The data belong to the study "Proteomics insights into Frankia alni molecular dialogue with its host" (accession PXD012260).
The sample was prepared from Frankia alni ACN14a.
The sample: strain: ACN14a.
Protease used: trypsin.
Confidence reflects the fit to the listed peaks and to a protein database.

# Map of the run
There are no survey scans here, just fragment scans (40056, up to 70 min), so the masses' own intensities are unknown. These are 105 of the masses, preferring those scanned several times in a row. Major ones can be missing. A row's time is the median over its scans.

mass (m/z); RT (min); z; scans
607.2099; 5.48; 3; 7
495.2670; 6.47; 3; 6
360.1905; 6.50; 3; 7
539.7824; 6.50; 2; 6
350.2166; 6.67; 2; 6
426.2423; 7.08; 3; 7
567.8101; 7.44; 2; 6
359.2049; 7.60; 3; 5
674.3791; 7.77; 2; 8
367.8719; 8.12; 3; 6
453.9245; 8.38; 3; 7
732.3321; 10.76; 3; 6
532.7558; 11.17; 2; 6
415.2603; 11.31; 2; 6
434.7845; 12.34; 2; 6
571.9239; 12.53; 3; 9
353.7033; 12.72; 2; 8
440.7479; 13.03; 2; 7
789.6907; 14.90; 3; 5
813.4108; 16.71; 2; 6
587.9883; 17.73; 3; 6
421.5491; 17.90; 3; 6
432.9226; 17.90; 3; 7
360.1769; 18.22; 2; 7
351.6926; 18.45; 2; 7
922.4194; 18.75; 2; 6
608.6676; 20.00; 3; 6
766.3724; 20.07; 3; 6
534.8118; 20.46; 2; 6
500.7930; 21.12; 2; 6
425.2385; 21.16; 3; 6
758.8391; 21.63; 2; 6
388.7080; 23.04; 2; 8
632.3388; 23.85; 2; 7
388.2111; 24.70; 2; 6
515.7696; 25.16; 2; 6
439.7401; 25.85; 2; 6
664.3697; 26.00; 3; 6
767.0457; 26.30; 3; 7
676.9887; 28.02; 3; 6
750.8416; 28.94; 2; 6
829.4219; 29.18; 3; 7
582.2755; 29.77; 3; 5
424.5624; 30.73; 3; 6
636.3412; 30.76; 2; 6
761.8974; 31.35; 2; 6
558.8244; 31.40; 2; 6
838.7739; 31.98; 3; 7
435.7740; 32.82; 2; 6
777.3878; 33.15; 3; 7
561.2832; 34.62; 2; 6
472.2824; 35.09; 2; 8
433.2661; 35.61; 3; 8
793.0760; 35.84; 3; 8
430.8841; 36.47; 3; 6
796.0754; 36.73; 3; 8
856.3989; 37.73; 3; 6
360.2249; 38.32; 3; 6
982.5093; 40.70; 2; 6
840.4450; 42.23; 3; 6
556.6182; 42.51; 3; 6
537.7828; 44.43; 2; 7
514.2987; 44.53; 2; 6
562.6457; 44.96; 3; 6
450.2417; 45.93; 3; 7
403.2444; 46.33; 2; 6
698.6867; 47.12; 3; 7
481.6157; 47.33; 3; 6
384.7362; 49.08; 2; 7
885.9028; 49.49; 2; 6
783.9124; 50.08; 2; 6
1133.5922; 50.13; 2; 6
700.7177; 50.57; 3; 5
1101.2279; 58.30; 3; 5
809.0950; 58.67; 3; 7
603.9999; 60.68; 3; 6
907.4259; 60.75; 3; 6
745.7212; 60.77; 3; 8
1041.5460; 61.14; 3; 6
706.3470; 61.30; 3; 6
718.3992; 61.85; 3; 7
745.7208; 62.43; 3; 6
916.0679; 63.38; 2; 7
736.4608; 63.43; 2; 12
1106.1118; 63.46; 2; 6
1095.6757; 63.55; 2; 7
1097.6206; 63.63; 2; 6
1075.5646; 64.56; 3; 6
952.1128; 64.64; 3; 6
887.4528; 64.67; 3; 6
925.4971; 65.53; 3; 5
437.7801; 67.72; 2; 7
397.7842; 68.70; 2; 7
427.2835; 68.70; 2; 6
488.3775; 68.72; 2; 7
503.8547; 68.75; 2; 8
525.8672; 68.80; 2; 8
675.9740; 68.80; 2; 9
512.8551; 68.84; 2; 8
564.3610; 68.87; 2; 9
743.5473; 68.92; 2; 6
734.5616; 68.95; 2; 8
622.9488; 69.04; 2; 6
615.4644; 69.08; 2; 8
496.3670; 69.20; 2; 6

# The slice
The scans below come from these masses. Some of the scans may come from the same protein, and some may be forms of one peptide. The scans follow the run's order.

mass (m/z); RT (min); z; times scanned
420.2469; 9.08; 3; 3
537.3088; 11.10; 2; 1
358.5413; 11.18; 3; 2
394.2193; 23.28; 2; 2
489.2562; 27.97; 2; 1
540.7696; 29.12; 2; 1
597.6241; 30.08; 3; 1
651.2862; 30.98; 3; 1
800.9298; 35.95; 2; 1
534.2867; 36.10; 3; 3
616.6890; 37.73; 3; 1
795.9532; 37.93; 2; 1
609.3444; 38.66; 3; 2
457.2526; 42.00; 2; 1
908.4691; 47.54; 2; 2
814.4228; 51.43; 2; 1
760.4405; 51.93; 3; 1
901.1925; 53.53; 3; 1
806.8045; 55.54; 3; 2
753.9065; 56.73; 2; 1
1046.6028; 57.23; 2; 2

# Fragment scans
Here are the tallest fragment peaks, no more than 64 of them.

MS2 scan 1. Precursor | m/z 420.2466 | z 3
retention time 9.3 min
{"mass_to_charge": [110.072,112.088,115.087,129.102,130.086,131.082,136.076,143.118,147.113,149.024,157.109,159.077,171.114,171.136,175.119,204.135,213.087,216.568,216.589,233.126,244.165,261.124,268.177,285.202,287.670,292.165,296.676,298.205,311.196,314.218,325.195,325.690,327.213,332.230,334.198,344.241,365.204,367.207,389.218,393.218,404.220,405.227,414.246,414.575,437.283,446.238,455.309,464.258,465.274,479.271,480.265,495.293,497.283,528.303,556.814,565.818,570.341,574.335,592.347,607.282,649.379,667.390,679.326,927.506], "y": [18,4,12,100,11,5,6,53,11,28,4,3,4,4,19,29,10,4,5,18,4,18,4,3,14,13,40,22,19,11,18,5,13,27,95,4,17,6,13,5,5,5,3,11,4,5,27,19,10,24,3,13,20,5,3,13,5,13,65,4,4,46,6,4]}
Putative IDs:
1. GLRKPDPYKGK, almost certain, 99%
From: Large ribosomal subunit protein uL6 (rplF, Q0RRQ6)
Peak identities:
129.102 → y1-H2O
334.198 → b6^2+
592.347 → y5
143.118 → a2
667.390 → b6
296.676 → y5^2+
204.135 → y2
332.230 → y3
455.309 → b4
497.283 → int. RKPD
464.258 → b8^2+
233.126 → int. PY-CO
325.195 → b6-H2O^2+
261.124 → int. PY
292.165 → int. YK
327.213 → b3
495.293 → y4
389.218 → int. PYK
414.575 → p-NH3^3+
314.218 → y3-H2O
130.086 → y1-NH3
147.113 → y1
213.087 → int. PD
136.076 → imm Y
446.238 → int. PYKG
528.303 → b9^2+
927.506 → b8
649.379 → b6-H2O
112.088 → imm R-NH3
171.114 → b2
414.246 → p-H2O^3+
285.202 → int. RK
556.814 → b10^2+

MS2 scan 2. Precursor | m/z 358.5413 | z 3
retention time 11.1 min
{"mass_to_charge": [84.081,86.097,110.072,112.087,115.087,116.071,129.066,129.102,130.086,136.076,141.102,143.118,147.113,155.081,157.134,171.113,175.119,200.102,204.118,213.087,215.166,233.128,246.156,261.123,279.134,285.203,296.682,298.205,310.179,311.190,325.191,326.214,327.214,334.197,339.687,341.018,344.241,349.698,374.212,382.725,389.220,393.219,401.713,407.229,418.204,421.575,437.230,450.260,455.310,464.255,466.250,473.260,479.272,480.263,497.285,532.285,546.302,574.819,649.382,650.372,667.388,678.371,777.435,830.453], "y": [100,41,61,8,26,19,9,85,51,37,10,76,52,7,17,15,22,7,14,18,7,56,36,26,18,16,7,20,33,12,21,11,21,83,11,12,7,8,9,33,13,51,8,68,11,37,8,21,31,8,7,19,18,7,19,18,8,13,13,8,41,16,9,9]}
Compared with scan 1, this peptide measures about 185.12 Da lighter. Recurring here: scan 1's b2, b3, b4, b6, b6^2+, b8^2+ and y1. Moved by the same mass, divided by the ion's charge: that scan's y4 to 310.179 (y2 here), y5 to 407.229 (y3 here), y5^2+ to 204.118 (y3^2+ here).
Putative IDs:
1. GLRKPDPYK, almost certain, 99%
From: Large ribosomal subunit protein uL6 (rplF, Q0RRQ6)
Peak identities:
84.081 → imm K-NH3
129.102 → y1-H2O
334.197 → b6^2+
143.118 → a2
407.229 → y3
233.128 → int. PY-CO
147.113 → y1
130.086 → y1-NH3
86.097 → imm L/I
667.388 → b6
136.076 → imm Y
382.725 → b7^2+
310.179 → y2
455.310 → b4
261.123 → int. PY
325.191 → b6-H2O^2+
327.214 → b3
497.285 → int. RKPD
213.087 → int. PD
285.203 → int. RK
171.113 → b2
204.118 → y3^2+
389.220 → y3-H2O
649.382 → b6-H2O
464.255 → b8^2+
112.087 → imm R-NH3

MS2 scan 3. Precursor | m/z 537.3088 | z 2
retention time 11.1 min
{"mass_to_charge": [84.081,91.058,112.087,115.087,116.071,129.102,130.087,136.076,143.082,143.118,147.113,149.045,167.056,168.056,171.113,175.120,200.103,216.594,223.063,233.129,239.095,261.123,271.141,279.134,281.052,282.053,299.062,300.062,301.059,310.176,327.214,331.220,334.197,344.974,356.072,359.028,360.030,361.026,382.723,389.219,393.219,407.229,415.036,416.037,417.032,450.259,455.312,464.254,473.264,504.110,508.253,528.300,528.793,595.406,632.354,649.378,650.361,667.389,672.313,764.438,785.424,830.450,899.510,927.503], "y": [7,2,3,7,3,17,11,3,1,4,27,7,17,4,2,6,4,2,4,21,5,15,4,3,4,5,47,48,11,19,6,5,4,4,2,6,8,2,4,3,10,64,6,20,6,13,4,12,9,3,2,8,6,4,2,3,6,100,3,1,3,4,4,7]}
The same neutral mass as scan 2, in a different charge state and at about the same time. Shared peaks include scan 2's b4, b6, b6^2+, b7^2+, b8^2+, y1, y2 and y3.
Putative IDs:
1. GLRKPDPYK, almost certain, 99%
From: Large ribosomal subunit protein uL6 (rplF, Q0RRQ6)
Peak identities:
667.389 → b6
407.229 → y3
147.113 → y1
233.129 → int. PY-CO
310.176 → y2
129.102 → y1-H2O
261.123 → int. PY
464.254 → b8^2+
130.087 → y1-NH3
528.300 → p-H2O^2+
84.081 → imm K-NH3
927.503 → b8
650.361 → b6-NH3
327.214 → b3
528.793 → p-NH3^2+
382.723 → b7^2+
899.510 → a8
143.118 → a2
455.312 → b4
334.197 → b6^2+
649.378 → b6-H2O
112.087 → imm R-NH3
136.076 → imm Y
389.219 → y3-H2O
171.113 → b2
764.438 → b7

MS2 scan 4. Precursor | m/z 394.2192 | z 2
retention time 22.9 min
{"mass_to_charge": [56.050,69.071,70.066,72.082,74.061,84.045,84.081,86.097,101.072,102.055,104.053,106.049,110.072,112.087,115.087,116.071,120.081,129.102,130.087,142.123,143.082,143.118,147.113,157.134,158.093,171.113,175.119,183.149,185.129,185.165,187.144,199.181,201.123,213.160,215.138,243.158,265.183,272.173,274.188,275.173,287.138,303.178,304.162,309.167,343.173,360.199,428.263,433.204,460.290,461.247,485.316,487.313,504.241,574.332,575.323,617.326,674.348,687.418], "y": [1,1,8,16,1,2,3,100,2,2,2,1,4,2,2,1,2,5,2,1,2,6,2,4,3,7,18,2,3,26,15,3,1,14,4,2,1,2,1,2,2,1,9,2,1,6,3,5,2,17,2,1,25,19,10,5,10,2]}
Putative IDs:
1. LGIAEER, almost certain, 99%
From: Uncharacterized protein (FRAAL1382, Q0RQY2)
Peak identities:
86.097 → imm L/I
504.241 → y4
175.119 → y1
674.348 → y6
304.162 → y2
171.113 → b2
143.118 → a2
433.204 → y3
617.326 → y5
157.134 → int. IA-CO
158.093 → y1-NH3
185.129 → int. IA
112.087 → imm R-NH3
84.045 → imm E-H2O
102.055 → imm E
287.138 → y2-NH3
309.167 → y5^2+
Likely co-fragmented peptide: VLITGGAR, 2+, precursor 393.74. Ions: b2 213.160, y3 303.178, y4 360.199, y5 461.247, y6 574.332, y7 687.418

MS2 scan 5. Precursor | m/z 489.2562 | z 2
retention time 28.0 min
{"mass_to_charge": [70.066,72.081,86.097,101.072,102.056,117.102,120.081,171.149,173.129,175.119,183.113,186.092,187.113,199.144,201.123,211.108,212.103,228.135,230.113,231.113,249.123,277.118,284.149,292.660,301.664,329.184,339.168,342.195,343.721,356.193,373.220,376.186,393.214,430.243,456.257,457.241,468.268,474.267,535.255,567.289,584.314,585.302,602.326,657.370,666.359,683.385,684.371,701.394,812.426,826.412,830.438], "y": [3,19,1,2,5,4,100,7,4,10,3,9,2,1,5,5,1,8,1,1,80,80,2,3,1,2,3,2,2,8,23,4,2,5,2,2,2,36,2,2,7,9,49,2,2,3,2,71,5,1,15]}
Putative IDs:
1. FEVQTPTR, almost certain, 99%
From: Large ribosomal subunit protein uL6 (rplF, Q0RRQ6)
Peak identities:
120.081 → imm F
249.123 → a2
277.118 → b2
701.394 → y6
602.326 → y5
474.267 → y4
373.220 → y3
72.081 → imm V
830.438 → y7
175.119 → y1
585.302 → y5-NH3
228.135 → int. VQ
356.193 → y3-NH3
584.314 → y5-H2O
812.426 → y7-H2O
102.056 → imm E
376.186 → b3
292.660 → y5-H2O^2+
683.385 → y6-H2O
70.066 → imm P
342.195 → y6-H2O^2+
457.241 → y4-NH3
684.371 → y6-NH3
329.184 → int. VQT
101.072 → imm Q
456.257 → y4-H2O
301.664 → y5^2+
212.103 → int. QT-H2O
230.113 → int. QT

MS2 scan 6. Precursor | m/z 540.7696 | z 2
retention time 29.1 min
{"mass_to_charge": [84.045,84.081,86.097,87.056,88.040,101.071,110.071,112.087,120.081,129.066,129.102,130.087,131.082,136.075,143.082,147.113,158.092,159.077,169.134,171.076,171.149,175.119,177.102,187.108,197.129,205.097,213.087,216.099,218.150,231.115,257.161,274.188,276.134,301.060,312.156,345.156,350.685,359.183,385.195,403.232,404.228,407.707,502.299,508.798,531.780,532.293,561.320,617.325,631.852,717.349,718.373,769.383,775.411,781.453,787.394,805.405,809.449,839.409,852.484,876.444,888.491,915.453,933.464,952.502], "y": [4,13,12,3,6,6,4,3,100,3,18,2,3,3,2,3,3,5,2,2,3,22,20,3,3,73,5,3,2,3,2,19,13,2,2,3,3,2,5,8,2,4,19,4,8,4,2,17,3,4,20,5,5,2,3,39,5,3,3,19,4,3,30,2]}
Putative IDs:
1. FGASTDVEVR, almost certain, 99%
From: Uncharacterized protein (FRAAL1382, Q0RQY2)
Peak identities:
120.081 → imm F
205.097 → b2
805.405 → y7
933.464 → y9
175.119 → y1
177.102 → a2
718.373 → y6
274.188 → y2
502.299 → y4
876.444 → y8
617.325 → y5
276.134 → b3
403.232 → y3
88.040 → imm D
101.071 → int. GA-CO
159.077 → int. AS
84.045 → imm E-H2O
158.092 → y1-NH3
112.087 → imm R-NH3
131.082 → int. AS-CO
350.685 → y6-H2O^2+
915.453 → y9-H2O
129.066 → int. GA
345.156 → b4-H2O
787.394 → y7-H2O
216.099 → int. GAS
257.161 → y2-NH3

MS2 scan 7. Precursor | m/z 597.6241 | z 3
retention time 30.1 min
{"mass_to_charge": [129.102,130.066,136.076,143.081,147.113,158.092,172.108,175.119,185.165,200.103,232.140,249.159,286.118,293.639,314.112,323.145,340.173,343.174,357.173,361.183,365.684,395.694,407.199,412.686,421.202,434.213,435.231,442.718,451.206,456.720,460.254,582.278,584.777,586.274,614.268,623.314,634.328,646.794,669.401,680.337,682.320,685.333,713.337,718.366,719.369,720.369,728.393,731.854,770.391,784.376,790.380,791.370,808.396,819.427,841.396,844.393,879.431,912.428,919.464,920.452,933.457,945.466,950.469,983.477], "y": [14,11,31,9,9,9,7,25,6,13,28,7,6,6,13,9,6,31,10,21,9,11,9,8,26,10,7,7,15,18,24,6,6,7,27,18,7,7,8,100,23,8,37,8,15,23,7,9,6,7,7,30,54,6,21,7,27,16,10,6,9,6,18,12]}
Putative IDs:
1. AGGHQYVQAAQGYVEGR, almost certain, 99%
From: Uncharacterized protein (FRAAL4296, Q0RHT5)
Peak identities:
680.337 → y6
808.396 → y7
713.337 → b7
343.174 → y3-H2O
136.076 → imm Y
791.370 → y7-NH3
232.140 → y2
879.431 → y8
614.268 → b6
421.202 → b8^2+
175.119 → y1
460.254 → y4
361.183 → y3
841.396 → b8
456.720 → b9^2+
623.314 → y5
950.469 → y9
912.428 → b9
451.206 → b5
200.103 → int. QA
983.477 → b10
395.694 → y7-H2O^2+
357.173 → b7^2+
158.092 → a3
143.081 → int. AA
323.145 → b4
412.686 → b8-NH3^2+
586.274 → a6
790.380 → y7-H2O
172.108 → int. QA-CO
584.777 → b12^2+

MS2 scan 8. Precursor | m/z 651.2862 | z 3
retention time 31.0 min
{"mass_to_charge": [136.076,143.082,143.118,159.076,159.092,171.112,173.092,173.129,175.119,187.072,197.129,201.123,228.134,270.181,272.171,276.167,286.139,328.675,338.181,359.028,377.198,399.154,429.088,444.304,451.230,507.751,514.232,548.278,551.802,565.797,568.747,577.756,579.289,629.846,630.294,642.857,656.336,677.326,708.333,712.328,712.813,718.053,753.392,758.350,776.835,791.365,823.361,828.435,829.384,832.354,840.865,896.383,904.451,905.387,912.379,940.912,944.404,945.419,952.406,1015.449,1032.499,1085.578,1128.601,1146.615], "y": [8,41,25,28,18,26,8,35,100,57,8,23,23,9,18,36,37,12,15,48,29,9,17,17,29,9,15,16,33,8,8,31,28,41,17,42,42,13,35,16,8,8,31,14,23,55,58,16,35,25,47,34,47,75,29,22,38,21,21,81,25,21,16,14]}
Putative IDs:
1. AAEQEREWEDEQFER, almost certain, 99%
From: Uncharacterized protein (FRAAL3333, Q0RKI1)
Peak identities:
175.119 → y1
905.387 → y13^2+
823.361 → y6
840.865 → y12^2+
143.082 → b2
708.333 → y5
896.383 → y13-H2O^2+
451.230 → y3
579.289 → y4
832.354 → y12-NH3^2+
776.835 → y11^2+
940.912 → y14^2+
952.406 → y7
159.092 → imm W
712.328 → y10^2+
Likely co-fragmented peptide: DAVADAQYEYR, 2+, precursor 650.79. Ions: b2 187.072, b3 286.139, y2 338.181, y4 630.294, y5 758.350, y6 829.384, y8 1015.449

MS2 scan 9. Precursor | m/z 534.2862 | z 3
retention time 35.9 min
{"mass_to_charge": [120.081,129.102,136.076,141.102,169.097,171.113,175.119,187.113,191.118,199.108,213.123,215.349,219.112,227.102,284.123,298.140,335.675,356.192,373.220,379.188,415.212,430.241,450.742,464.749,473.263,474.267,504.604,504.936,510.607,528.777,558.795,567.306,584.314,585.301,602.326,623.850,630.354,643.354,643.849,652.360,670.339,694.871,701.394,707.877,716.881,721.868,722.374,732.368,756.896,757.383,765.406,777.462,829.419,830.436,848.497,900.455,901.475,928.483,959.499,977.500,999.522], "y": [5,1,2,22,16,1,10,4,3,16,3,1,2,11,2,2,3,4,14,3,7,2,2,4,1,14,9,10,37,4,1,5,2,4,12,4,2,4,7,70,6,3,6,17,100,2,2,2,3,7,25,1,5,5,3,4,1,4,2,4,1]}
Against scan 5, this peptide measures about 623.34 Da heavier. Shared peaks include scan 5's y1, y3, y4, y5, y6 and y7. Moved by the same mass: that scan's b2 to 900.455 (b8 here), b3 to 999.522 (b9 here).
Putative IDs:
1. APEGIRFEVQTPTR, almost certain, 99%
From: Large ribosomal subunit protein uL6 (rplF, Q0RRQ6)
Peak identities:
716.881 → y12^2+
652.360 → y11^2+
510.607 → y13^3+
765.406 → y13^2+
141.102 → a2
707.877 → y12-H2O^2+
169.097 → b2
199.108 → int. TP
373.220 → y3
474.267 → y4
602.326 → y5
227.102 → int. PE
175.119 → y1
643.849 → y11-NH3^2+
701.394 → y6
830.436 → y7
120.081 → imm F
567.306 → y9^2+
900.455 → b8
643.354 → y11-H2O^2+
977.500 → y8
356.192 → y3-NH3
623.850 → y10^2+
187.113 → y3^2+
585.301 → y5-NH3
756.896 → y13-NH3^2+
584.314 → y5-H2O
298.140 → b3
284.123 → int. PEG
959.499 → y8-H2O
999.522 → b9
171.113 → int. GI
558.795 → y9-NH3^2+

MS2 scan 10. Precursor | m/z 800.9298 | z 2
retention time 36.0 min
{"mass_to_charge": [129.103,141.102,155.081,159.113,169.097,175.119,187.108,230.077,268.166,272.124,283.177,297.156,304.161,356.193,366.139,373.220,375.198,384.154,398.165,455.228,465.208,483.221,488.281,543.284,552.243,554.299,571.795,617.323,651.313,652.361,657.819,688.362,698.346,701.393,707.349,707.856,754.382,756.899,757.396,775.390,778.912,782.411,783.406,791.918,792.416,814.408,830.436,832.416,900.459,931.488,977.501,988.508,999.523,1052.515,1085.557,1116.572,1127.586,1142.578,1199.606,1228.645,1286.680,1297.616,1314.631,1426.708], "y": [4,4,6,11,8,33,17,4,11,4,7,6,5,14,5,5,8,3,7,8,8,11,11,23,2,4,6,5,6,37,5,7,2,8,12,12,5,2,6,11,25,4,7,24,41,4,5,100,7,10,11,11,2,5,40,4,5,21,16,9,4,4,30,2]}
The same neutral mass as scan 9, in a different charge state and at about the same time. Recurring here: that scan's b8, b9, y1, y3, y6, y7, y8 and y11^2+.
Putative IDs:
1. APEGIRFEVQTPTR, almost certain, 99%
From: Large ribosomal subunit protein uL6 (rplF, Q0RRQ6)
Peak identities:
792.416 → p-NH3^2+
652.361 → y11^2+
175.119 → y1
791.918 → p-H2O^2+
356.193 → y3-NH3
977.501 → y8
1228.645 → b11
169.097 → b2
701.393 → y6
900.459 → b8
754.382 → b7-NH3
1127.586 → b10
830.436 → y7
373.220 → y3
1116.572 → y9-NH3
1286.680 → y11-NH3
141.102 → a2
756.899 → y13-NH3^2+
999.523 → b9

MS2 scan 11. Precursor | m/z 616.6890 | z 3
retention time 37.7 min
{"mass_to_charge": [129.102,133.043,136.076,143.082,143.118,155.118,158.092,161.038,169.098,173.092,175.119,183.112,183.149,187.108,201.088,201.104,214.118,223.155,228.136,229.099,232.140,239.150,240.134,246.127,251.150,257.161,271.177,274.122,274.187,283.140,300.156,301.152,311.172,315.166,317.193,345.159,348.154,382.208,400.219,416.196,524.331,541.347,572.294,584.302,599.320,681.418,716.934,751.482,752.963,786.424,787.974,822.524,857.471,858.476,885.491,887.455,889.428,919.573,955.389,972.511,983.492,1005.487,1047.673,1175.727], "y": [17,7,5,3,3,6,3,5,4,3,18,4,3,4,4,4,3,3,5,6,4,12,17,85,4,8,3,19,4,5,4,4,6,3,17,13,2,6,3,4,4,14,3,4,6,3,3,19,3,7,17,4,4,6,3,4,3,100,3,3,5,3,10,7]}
Putative IDs:
1. C[Carbamidomethyl]IAAASVQKPAPLPAVVR, almost certain, 99%
From: Uncharacterized protein (FRAAL1382, Q0RQY2)
Peak identities:
919.573 → y9
246.127 → a2
751.482 → y7
274.122 → b2
175.119 → y1
787.974 → y16^2+
541.347 → y5
345.159 → b3
1047.673 → y10
257.161 → y2-NH3
1175.727 → y11
133.043 → a1
228.136 → int. VQ
822.524 → y8
301.152 → int. AAAS
187.108 → int. SV
274.187 → y2
169.098 → int. PA
416.196 → b4
271.177 → y5^2+
143.082 → int. AA
681.418 → y13^2+
214.118 → int. AAA
716.934 → y14^2+
315.166 → int. SVQ
158.092 → y1-NH3

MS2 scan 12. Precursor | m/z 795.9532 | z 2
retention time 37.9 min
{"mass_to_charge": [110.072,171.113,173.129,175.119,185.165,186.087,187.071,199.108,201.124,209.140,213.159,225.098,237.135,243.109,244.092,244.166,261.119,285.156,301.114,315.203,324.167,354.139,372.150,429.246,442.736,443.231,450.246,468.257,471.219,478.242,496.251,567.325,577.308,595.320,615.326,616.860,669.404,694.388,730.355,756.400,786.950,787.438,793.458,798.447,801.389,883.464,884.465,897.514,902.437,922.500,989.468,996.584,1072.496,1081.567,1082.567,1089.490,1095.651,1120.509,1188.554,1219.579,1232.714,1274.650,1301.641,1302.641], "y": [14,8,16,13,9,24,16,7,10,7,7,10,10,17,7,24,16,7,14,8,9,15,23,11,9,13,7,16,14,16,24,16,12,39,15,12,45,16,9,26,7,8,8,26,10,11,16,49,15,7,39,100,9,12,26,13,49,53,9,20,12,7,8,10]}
Putative IDs:
1. GTLSHVVVEPIAVNR, almost certain, 98%
From: Large ribosomal subunit protein uL6 (rplF, Q0RRQ6)
Peak identities:
996.584 → y9
897.514 → y8
1095.651 → y10
669.404 → y6
595.320 → b6
798.447 → y7
244.166 → a3
496.251 → b5
567.325 → a6
173.129 → int. LS-CO
468.257 → a5
694.388 → b7
478.242 → b5-H2O
110.072 → imm H
175.119 → y1
577.308 → b6-H2O
1232.714 → y11
616.860 → y11^2+
201.124 → int. LS
225.098 → int. SH
237.135 → int. HV
324.167 → int. SHV
787.438 → p-NH3^2+
171.113 → int. AV
793.458 → b8
922.500 → b9
786.950 → p-H2O^2+
285.156 → int. AVN
209.140 → int. HV-CO

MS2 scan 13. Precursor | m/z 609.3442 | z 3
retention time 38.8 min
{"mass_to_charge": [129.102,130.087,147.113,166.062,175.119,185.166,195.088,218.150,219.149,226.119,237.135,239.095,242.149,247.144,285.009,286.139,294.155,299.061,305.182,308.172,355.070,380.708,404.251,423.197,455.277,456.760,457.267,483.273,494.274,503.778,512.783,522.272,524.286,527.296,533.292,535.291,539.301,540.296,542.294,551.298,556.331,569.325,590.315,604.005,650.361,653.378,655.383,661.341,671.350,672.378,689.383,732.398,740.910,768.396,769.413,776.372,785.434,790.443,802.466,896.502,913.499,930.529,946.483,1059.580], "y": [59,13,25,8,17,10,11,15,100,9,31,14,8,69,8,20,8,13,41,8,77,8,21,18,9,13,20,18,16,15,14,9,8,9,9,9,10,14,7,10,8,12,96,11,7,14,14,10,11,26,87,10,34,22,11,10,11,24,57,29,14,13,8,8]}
Putative IDs:
1. FVVHGIDKQLVGEVSAK, almost certain, 99%
From: Large ribosomal subunit protein uL6 (rplF, Q0RRQ6)
Peak identities:
219.149 → a2
590.315 → y6
689.383 → y7
247.144 → b2
129.102 → y1-H2O
802.466 → y8
305.182 → y3
740.910 → y14^2+
237.135 → int. VH
896.502 → b8
672.378 → y13^2+
147.113 → y1
790.443 → y15^2+
404.251 → y4
286.139 → int. GID
423.197 → int. HGID
483.273 → b4
494.274 → y14^3+
218.150 → y2
503.778 → b9-H2O^2+
540.296 → b5
913.499 → y9-NH3
653.378 → b6
512.783 → b9^2+
130.087 → y1-NH3
456.760 → y9-H2O^2+
930.529 → y9
569.325 → b10^2+
195.088 → int. HG
785.434 → y8-NH3
732.398 → y14-NH3^2+
527.296 → y15^3+
533.292 → y5
455.277 → a4
294.155 → int. VHG
308.172 → int. HGI
242.149 → int. QL

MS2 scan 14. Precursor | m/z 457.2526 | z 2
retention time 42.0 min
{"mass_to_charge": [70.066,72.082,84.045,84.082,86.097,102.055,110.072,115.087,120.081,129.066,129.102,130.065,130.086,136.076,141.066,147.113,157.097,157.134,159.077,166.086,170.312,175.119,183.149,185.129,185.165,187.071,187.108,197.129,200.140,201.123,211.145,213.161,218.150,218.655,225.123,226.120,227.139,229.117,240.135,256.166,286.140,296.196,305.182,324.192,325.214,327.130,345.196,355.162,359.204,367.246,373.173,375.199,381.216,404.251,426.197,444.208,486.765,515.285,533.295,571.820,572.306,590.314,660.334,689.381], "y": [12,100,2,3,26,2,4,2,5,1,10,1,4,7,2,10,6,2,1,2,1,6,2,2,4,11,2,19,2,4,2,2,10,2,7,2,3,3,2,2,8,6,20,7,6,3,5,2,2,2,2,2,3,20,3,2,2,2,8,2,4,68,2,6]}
Against scan 13, the neutral mass is about 912.52 Da lighter. Shared peaks include scan 13's y1, y2, y3, y4, y5, y6 and y7.
Putative IDs:
1. [Gln->pyro-Glu]-QLVGEVSAK, almost certain, 99%
From: Large ribosomal subunit protein uL6 (rplF, Q0RRQ6)
Peak identities:
72.082 → imm V
590.314 → y6
86.097 → imm L/I
305.182 → y3
404.251 → y4
197.129 → a2
187.071 → int. GE
147.113 → y1
129.102 → y1-H2O
218.150 → y2
533.295 → y5
286.140 → int. VGE
324.192 → b3
225.123 → b2
296.196 → a3
157.097 → int. VG
689.381 → y7
345.196 → y7^2+
572.306 → y6-H2O
130.086 → y1-NH3
201.123 → y2-NH3
185.165 → int. LV-CO
84.082 → imm K-NH3
229.117 → int. EV
381.216 → b4
515.285 → y5-H2O
84.045 → a1
102.055 → imm E
213.161 → int. LV
373.173 → int. GEVS
141.066 → int. SA-H2O
187.108 → int. VS
200.140 → y2-H2O
159.077 → int. SA

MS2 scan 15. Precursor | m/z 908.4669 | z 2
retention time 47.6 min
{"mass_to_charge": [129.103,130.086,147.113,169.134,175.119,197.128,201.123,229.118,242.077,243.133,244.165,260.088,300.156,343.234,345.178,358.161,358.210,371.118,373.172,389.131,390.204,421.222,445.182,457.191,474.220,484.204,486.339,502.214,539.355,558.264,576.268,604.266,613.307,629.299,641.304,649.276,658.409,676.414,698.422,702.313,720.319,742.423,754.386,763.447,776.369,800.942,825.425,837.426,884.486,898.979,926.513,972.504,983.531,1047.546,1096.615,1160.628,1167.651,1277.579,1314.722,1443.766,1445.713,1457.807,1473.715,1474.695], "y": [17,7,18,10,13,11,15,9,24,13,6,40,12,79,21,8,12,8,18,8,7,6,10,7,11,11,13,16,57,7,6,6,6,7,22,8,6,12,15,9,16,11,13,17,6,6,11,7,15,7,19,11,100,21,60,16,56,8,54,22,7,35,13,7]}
Putative IDs:
1. GSDLEFALGYSHPVPVK, almost certain, 99%
From: Large ribosomal subunit protein uL6 (rplF, Q0RRQ6)
Peak identities:
983.531 → y9
343.234 → y3
1096.615 → y10
539.355 → y5
1167.651 → y11
1314.722 → y12
260.088 → b3
242.077 → b3-H2O
1443.766 → y13
345.178 → a4
926.513 → y8
373.172 → b4
147.113 → y1
129.103 → y1-H2O
763.447 → y7
502.214 → b5
720.319 → b7
201.123 → int. DL-CO
243.133 → int. LE
676.414 → y6
197.128 → int. PV
484.204 → b5-H2O
474.220 → a5
169.134 → int. PV-CO
445.182 → int. GYSH
229.118 → int. DL
702.313 → b7-H2O
1277.579 → b12
649.276 → b6
358.161 → int. DLE
130.086 → y1-NH3
390.204 → int. LEF
421.222 → int. SHPV

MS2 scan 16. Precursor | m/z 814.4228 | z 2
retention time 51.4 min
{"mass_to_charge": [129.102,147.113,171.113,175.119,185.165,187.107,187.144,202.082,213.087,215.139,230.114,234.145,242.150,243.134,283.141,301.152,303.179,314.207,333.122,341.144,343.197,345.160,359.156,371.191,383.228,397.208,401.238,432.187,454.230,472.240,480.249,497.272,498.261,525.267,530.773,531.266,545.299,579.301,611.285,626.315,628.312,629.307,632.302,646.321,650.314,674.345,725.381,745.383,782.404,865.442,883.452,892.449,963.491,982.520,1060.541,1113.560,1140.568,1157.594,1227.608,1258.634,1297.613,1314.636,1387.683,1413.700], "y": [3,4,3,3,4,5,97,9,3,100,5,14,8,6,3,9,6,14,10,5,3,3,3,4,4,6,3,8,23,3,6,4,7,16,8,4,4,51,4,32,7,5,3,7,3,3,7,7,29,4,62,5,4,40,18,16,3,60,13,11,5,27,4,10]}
Putative IDs:
1. TLVSNMVTGVTAGYSK, almost certain, 99%
From: Large ribosomal subunit protein uL6 (rplF, Q0RRQ6)
Peak identities:
215.139 → b2
187.144 → a2
883.452 → y9
1157.594 → b12-NH3
982.520 → y10
626.315 → y6
782.404 → y8
1314.636 → y13
454.230 → y4
1113.560 → y11
525.267 → y5
314.207 → b3
234.145 → y2
1227.608 → y12
1413.700 → y14
333.122 → int. SNM
301.152 → int. VSN
202.082 → int. SN
498.261 → b5-NH3
628.312 → b6-H2O
646.321 → b6
725.381 → y7
397.208 → y3
187.107 → int. VS
230.114 → int. TAG
1297.613 → y13-NH3
147.113 → y1
497.272 → b5-H2O
865.442 → y9-H2O
383.228 → b4-H2O
129.102 → y1-H2O
345.160 → int. NMV
283.141 → int. VSN-H2O
401.238 → b4
Likely co-fragmented peptide: GAIETPPAFAEIEQR, 2+, precursor 814.92. Ions: y1 175.119, b3 242.150, y2 303.179, b4 371.191, b5 472.240, y5 674.345, y6 745.383, y7 892.449, y8 963.491, y9 1060.541, y12 1387.683

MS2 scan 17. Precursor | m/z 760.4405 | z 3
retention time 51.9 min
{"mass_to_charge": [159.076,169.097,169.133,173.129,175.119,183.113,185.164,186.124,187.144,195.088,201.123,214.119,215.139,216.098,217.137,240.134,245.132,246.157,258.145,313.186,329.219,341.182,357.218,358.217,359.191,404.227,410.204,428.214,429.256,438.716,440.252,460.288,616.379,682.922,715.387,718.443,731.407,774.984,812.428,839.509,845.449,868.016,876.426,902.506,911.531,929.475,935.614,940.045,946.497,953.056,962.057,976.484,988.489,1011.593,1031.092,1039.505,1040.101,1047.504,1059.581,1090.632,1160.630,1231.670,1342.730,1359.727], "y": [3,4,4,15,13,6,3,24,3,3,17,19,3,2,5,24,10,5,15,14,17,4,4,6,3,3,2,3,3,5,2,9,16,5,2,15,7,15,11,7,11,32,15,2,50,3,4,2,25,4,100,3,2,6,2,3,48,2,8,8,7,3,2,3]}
Putative IDs:
1. VTGVTSGEIASSVRPLPAGLVIR, almost certain, 99%
From: Uncharacterized protein (FRAAL1382, Q0RQY2)
Peak identities:
962.057 → y19^2+
911.531 → y18^2+
1040.101 → y21^2+
868.016 → y17^2+
240.134 → b3-H2O
201.123 → b2
329.219 → a4
173.129 → a2
258.145 → b3
774.984 → y15^2+
718.443 → y14^2+
175.119 → y1
1090.632 → y22^2+
839.509 → y16^2+
1011.593 → y20^2+
183.113 → b2-H2O
682.922 → y13^2+
935.614 → y9
357.218 → b4
953.056 → y19-H2O^2+
169.097 → int. PA
159.076 → int. TG
359.191 → int. TGVT
440.252 → b5-H2O
1031.092 → y21-H2O^2+
Likely co-fragmented peptide: NVVIDQSYGAATITNDGVTIAR, 3+, precursor 760.06. Ions: b2 214.119, y2 246.157, b3 313.186, y4 460.288, y6 616.379, y7 731.407, y8 845.449, y9 946.497, y10 1059.581, y11 1160.630, y12 1231.670, y14 1359.727

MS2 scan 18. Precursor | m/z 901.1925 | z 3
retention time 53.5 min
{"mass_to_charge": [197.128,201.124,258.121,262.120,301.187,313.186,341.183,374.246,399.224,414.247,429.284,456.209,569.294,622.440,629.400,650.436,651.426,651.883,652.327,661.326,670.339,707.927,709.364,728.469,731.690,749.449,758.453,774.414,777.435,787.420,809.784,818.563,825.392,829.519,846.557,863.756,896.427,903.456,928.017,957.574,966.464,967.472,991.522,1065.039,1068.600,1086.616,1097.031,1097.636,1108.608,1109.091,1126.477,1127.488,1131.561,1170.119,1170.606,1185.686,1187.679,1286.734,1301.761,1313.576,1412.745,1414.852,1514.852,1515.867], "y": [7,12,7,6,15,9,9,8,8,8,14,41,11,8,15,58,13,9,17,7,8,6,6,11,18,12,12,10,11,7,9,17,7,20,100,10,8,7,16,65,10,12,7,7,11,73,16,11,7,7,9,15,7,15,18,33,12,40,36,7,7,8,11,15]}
Putative IDs:
1. IGRLPIPVPSGVDITVEGATVTVKGPK picked at isotope +1, almost certain, 99%
From: Large ribosomal subunit protein uL6 (rplF, Q0RRQ6)
Peak identities:
846.557 → b8
1086.616 → y11
957.574 → y10
650.436 → b6
456.209 → int. PSGVD
1286.734 → y13
1301.761 → b13
1185.686 → y12
829.519 → y8
818.563 → a8
928.017 → y19^2+
301.187 → y3
629.400 → y6
1515.867 → y15 iso1
429.284 → y4
201.124 → int. TV
1187.679 → y24^2+
749.449 → b15-H2O^2+
758.453 → b15^2+
728.469 → y7
1514.852 → y15
569.294 → int. PSGVDI
1068.600 → y11-H2O
341.183 → int. VPSG
622.440 → a6
1414.852 → b14
374.246 → b7^2+
197.128 → int. PV
707.927 → b14^2+

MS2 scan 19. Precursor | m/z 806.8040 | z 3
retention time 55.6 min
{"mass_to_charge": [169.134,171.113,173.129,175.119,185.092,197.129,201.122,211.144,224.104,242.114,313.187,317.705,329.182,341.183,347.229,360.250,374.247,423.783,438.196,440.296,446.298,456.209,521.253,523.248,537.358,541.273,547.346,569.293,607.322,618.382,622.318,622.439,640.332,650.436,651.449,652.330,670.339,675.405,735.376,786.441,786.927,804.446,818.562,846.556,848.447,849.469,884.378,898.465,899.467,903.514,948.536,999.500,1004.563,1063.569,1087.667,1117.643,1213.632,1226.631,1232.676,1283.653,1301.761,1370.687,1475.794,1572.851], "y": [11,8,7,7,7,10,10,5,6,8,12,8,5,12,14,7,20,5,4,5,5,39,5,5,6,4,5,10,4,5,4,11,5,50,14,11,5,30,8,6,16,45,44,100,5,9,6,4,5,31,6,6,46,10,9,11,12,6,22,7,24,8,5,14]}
Putative IDs:
1. IGRLPIPVPSGVDITVEGATVTVK, almost certain, 99%
From: Large ribosomal subunit protein uL6 (rplF, Q0RRQ6)
Peak identities:
846.556 → b8
650.436 → b6
1004.563 → y10
804.446 → y8
818.562 → a8
456.209 → int. PSGVD
903.514 → y9
675.405 → y7
1301.761 → b13
1232.676 → y12
374.247 → b7^2+
786.927 → y16^2+
1572.851 → y16
347.229 → y3
341.183 → int. VPSG
1117.643 → y11
622.439 → a6
169.134 → int. PV-CO
201.122 → int. TV
197.129 → int. PV
569.293 → int. PSGVDI
1087.667 → b11
242.114 → int. PSG
171.113 → b2
185.092 → int. PS
173.129 → int. TV-CO
224.104 → int. PSG-H2O
786.441 → y8-H2O
547.346 → y5
618.382 → y6
446.298 → y4
329.182 → int. GATV
211.144 → int. LP
423.783 → b8^2+
1475.794 → y15
440.296 → b4

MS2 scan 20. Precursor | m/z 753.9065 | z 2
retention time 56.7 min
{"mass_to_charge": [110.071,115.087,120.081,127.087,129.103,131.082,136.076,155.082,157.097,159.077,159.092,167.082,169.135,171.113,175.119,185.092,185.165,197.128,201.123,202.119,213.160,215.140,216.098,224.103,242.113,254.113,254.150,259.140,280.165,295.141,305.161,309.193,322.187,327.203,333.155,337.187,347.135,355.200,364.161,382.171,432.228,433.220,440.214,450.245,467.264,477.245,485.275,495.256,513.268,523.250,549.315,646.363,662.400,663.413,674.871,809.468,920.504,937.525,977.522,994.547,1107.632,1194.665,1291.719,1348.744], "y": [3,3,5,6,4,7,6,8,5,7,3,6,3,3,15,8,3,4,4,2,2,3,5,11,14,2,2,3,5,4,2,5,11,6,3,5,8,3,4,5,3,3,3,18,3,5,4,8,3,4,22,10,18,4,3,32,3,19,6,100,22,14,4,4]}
Putative IDs:
1. SAGPSLGQFIVQFR, almost certain, 99%
From: Uncharacterized protein (FRAAL4296, Q0RHT5)
Peak identities:
994.547 → y8
809.468 → y6
549.315 → y4
1107.632 → y9
937.525 → y7
662.400 → y5
450.245 → y3
175.119 → y1
242.113 → int. GPS
1194.665 → y10
322.187 → y2
224.103 → int. GPS-H2O
646.363 → y11^2+
495.256 → b6-H2O
185.092 → int. PS
155.082 → int. GP
159.077 → b2
131.082 → a2
127.087 → int. GP-CO
977.522 → y8-NH3
167.082 → int. PS-H2O
382.171 → b5-H2O
120.081 → imm F
216.098 → b3
157.097 → int. PS-CO
201.123 → int. SL
1348.744 → y12
1291.719 → y11
295.141 → b4-H2O
485.275 → a6
355.200 → int. GPSL
513.268 → b6
920.504 → y7-NH3
185.165 → int. IV-CO
433.220 → y3-NH3
171.113 → int. LG
674.871 → y12^2+
333.155 → int. GQF
305.161 → y2-NH3
213.160 → int. IV

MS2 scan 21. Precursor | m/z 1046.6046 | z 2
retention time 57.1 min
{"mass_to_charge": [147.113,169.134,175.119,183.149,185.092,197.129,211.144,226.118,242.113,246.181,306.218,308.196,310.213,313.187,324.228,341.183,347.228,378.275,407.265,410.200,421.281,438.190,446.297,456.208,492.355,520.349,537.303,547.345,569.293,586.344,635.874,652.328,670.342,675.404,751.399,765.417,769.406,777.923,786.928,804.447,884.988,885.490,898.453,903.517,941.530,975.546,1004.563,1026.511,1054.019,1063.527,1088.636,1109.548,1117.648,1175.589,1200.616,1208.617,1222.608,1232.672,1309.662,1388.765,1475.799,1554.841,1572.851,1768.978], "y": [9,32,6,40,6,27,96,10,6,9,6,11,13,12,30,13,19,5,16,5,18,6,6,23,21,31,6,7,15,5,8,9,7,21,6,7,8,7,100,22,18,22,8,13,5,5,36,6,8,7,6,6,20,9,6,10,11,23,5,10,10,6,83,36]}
Relative to scan 19, the neutral mass is about 326.20 Da lighter. Shared peaks include scan 19's y8, y9, y10, y11, y12, y15, y16 and y16^2+. Shifted by that mass: that scan's b8 to 520.349 (b5 here), b13 to 975.546 (b10 here).
Putative IDs:
1. LPIPVPSGVDITVEGATVTVK, highly likely, 90%
From: Large ribosomal subunit protein uL6 (rplF, Q0RRQ6)
Peak identities:
786.928 → y16^2+
211.144 → b2
1572.851 → y16
183.149 → a2
1004.563 → y10
1768.978 → y18
169.134 → int. PV-CO
520.349 → b5
324.228 → b3
197.129 → int. PV
456.208 → int. PSGVD
1232.672 → y12
804.447 → y8
885.490 → y18^2+ iso1
492.355 → a5
675.404 → y7
1117.648 → y11
347.228 → y3
421.281 → b4
884.988 → y18^2+
407.265 → int. PIPV
569.293 → int. PSGVDI
903.517 → y9
341.183 → int. VPSG
310.213 → int. IPV
308.196 → int. PIP
1388.765 → y14
1475.799 → y15
147.113 → y1
246.181 → y2
547.345 → y5
777.923 → y16-H2O^2+
185.092 → int. PS
446.297 → y4
242.113 → int. PSG
306.218 → b3-H2O
537.303 → int. PVPSGV
1554.841 → y16-H2O
1088.636 → b11
975.546 → b10
941.530 → y19^2+

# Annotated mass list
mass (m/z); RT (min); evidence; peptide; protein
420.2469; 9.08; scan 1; GLRKPDPYKGK; rplF
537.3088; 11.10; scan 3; GLRKPDPYK; rplF
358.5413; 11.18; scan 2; GLRKPDPYK; rplF
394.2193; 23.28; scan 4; LGIAEER; Uncharacterized protein (Q0RQY2)
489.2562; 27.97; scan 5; FEVQTPTR; rplF
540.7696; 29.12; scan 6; FGASTDVEVR; Uncharacterized protein (Q0RQY2)
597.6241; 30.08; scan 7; AGGHQYVQAAQGYVEGR; Uncharacterized protein (Q0RHT5)
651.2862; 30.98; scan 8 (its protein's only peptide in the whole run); AAEQEREWEDEQFER; Uncharacterized protein (Q0RKI1) (rests on one peptide)
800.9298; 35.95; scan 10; APEGIRFEVQTPTR; rplF
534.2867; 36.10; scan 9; APEGIRFEVQTPTR; rplF
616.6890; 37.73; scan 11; C[Carbamidomethyl]IAAASVQKPAPLPAVVR; Uncharacterized protein (Q0RQY2)
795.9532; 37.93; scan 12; GTLSHVVVEPIAVNR; rplF
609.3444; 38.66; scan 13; FVVHGIDKQLVGEVSAK; rplF
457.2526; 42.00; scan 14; [Gln->pyro-Glu]-QLVGEVSAK; rplF
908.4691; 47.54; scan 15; GSDLEFALGYSHPVPVK; rplF
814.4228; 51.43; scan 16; TLVSNMVTGVTAGYSK; rplF
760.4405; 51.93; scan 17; VTGVTSGEIASSVRPLPAGLVIR; Uncharacterized protein (Q0RQY2)
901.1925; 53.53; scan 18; IGRLPIPVPSGVDITVEGATVTVKGPK picked at isotope +1; rplF
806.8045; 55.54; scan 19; IGRLPIPVPSGVDITVEGATVTVK; rplF
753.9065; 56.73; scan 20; SAGPSLGQFIVQFR; Uncharacterized protein (Q0RHT5)
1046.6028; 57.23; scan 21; LPIPVPSGVDITVEGATVTVK; rplF

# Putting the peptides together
- Scans 1, 2, 3, 5, 9, 10, 12, 13, 14, 15, 16, 18, 19 and 21: 12 peptides of Large ribosomal subunit protein uL6 (rplF, Q0RRQ6). These scans cover residues 4-45, 70-85, 100-147 and 150-160 of its 178 residues.
- Scans 4, 6, 11 and 17: 4 peptides of Uncharacterized protein (FRAAL1382, Q0RQY2). These scans cover residues 45-54, 139-156, 245-267 and 284-290 of its 332 residues.
- Scans 7 and 20: 2 peptides of Uncharacterized protein (FRAAL4296, Q0RHT5). These scans cover residues 19-32 and 87-103 of its 105 residues.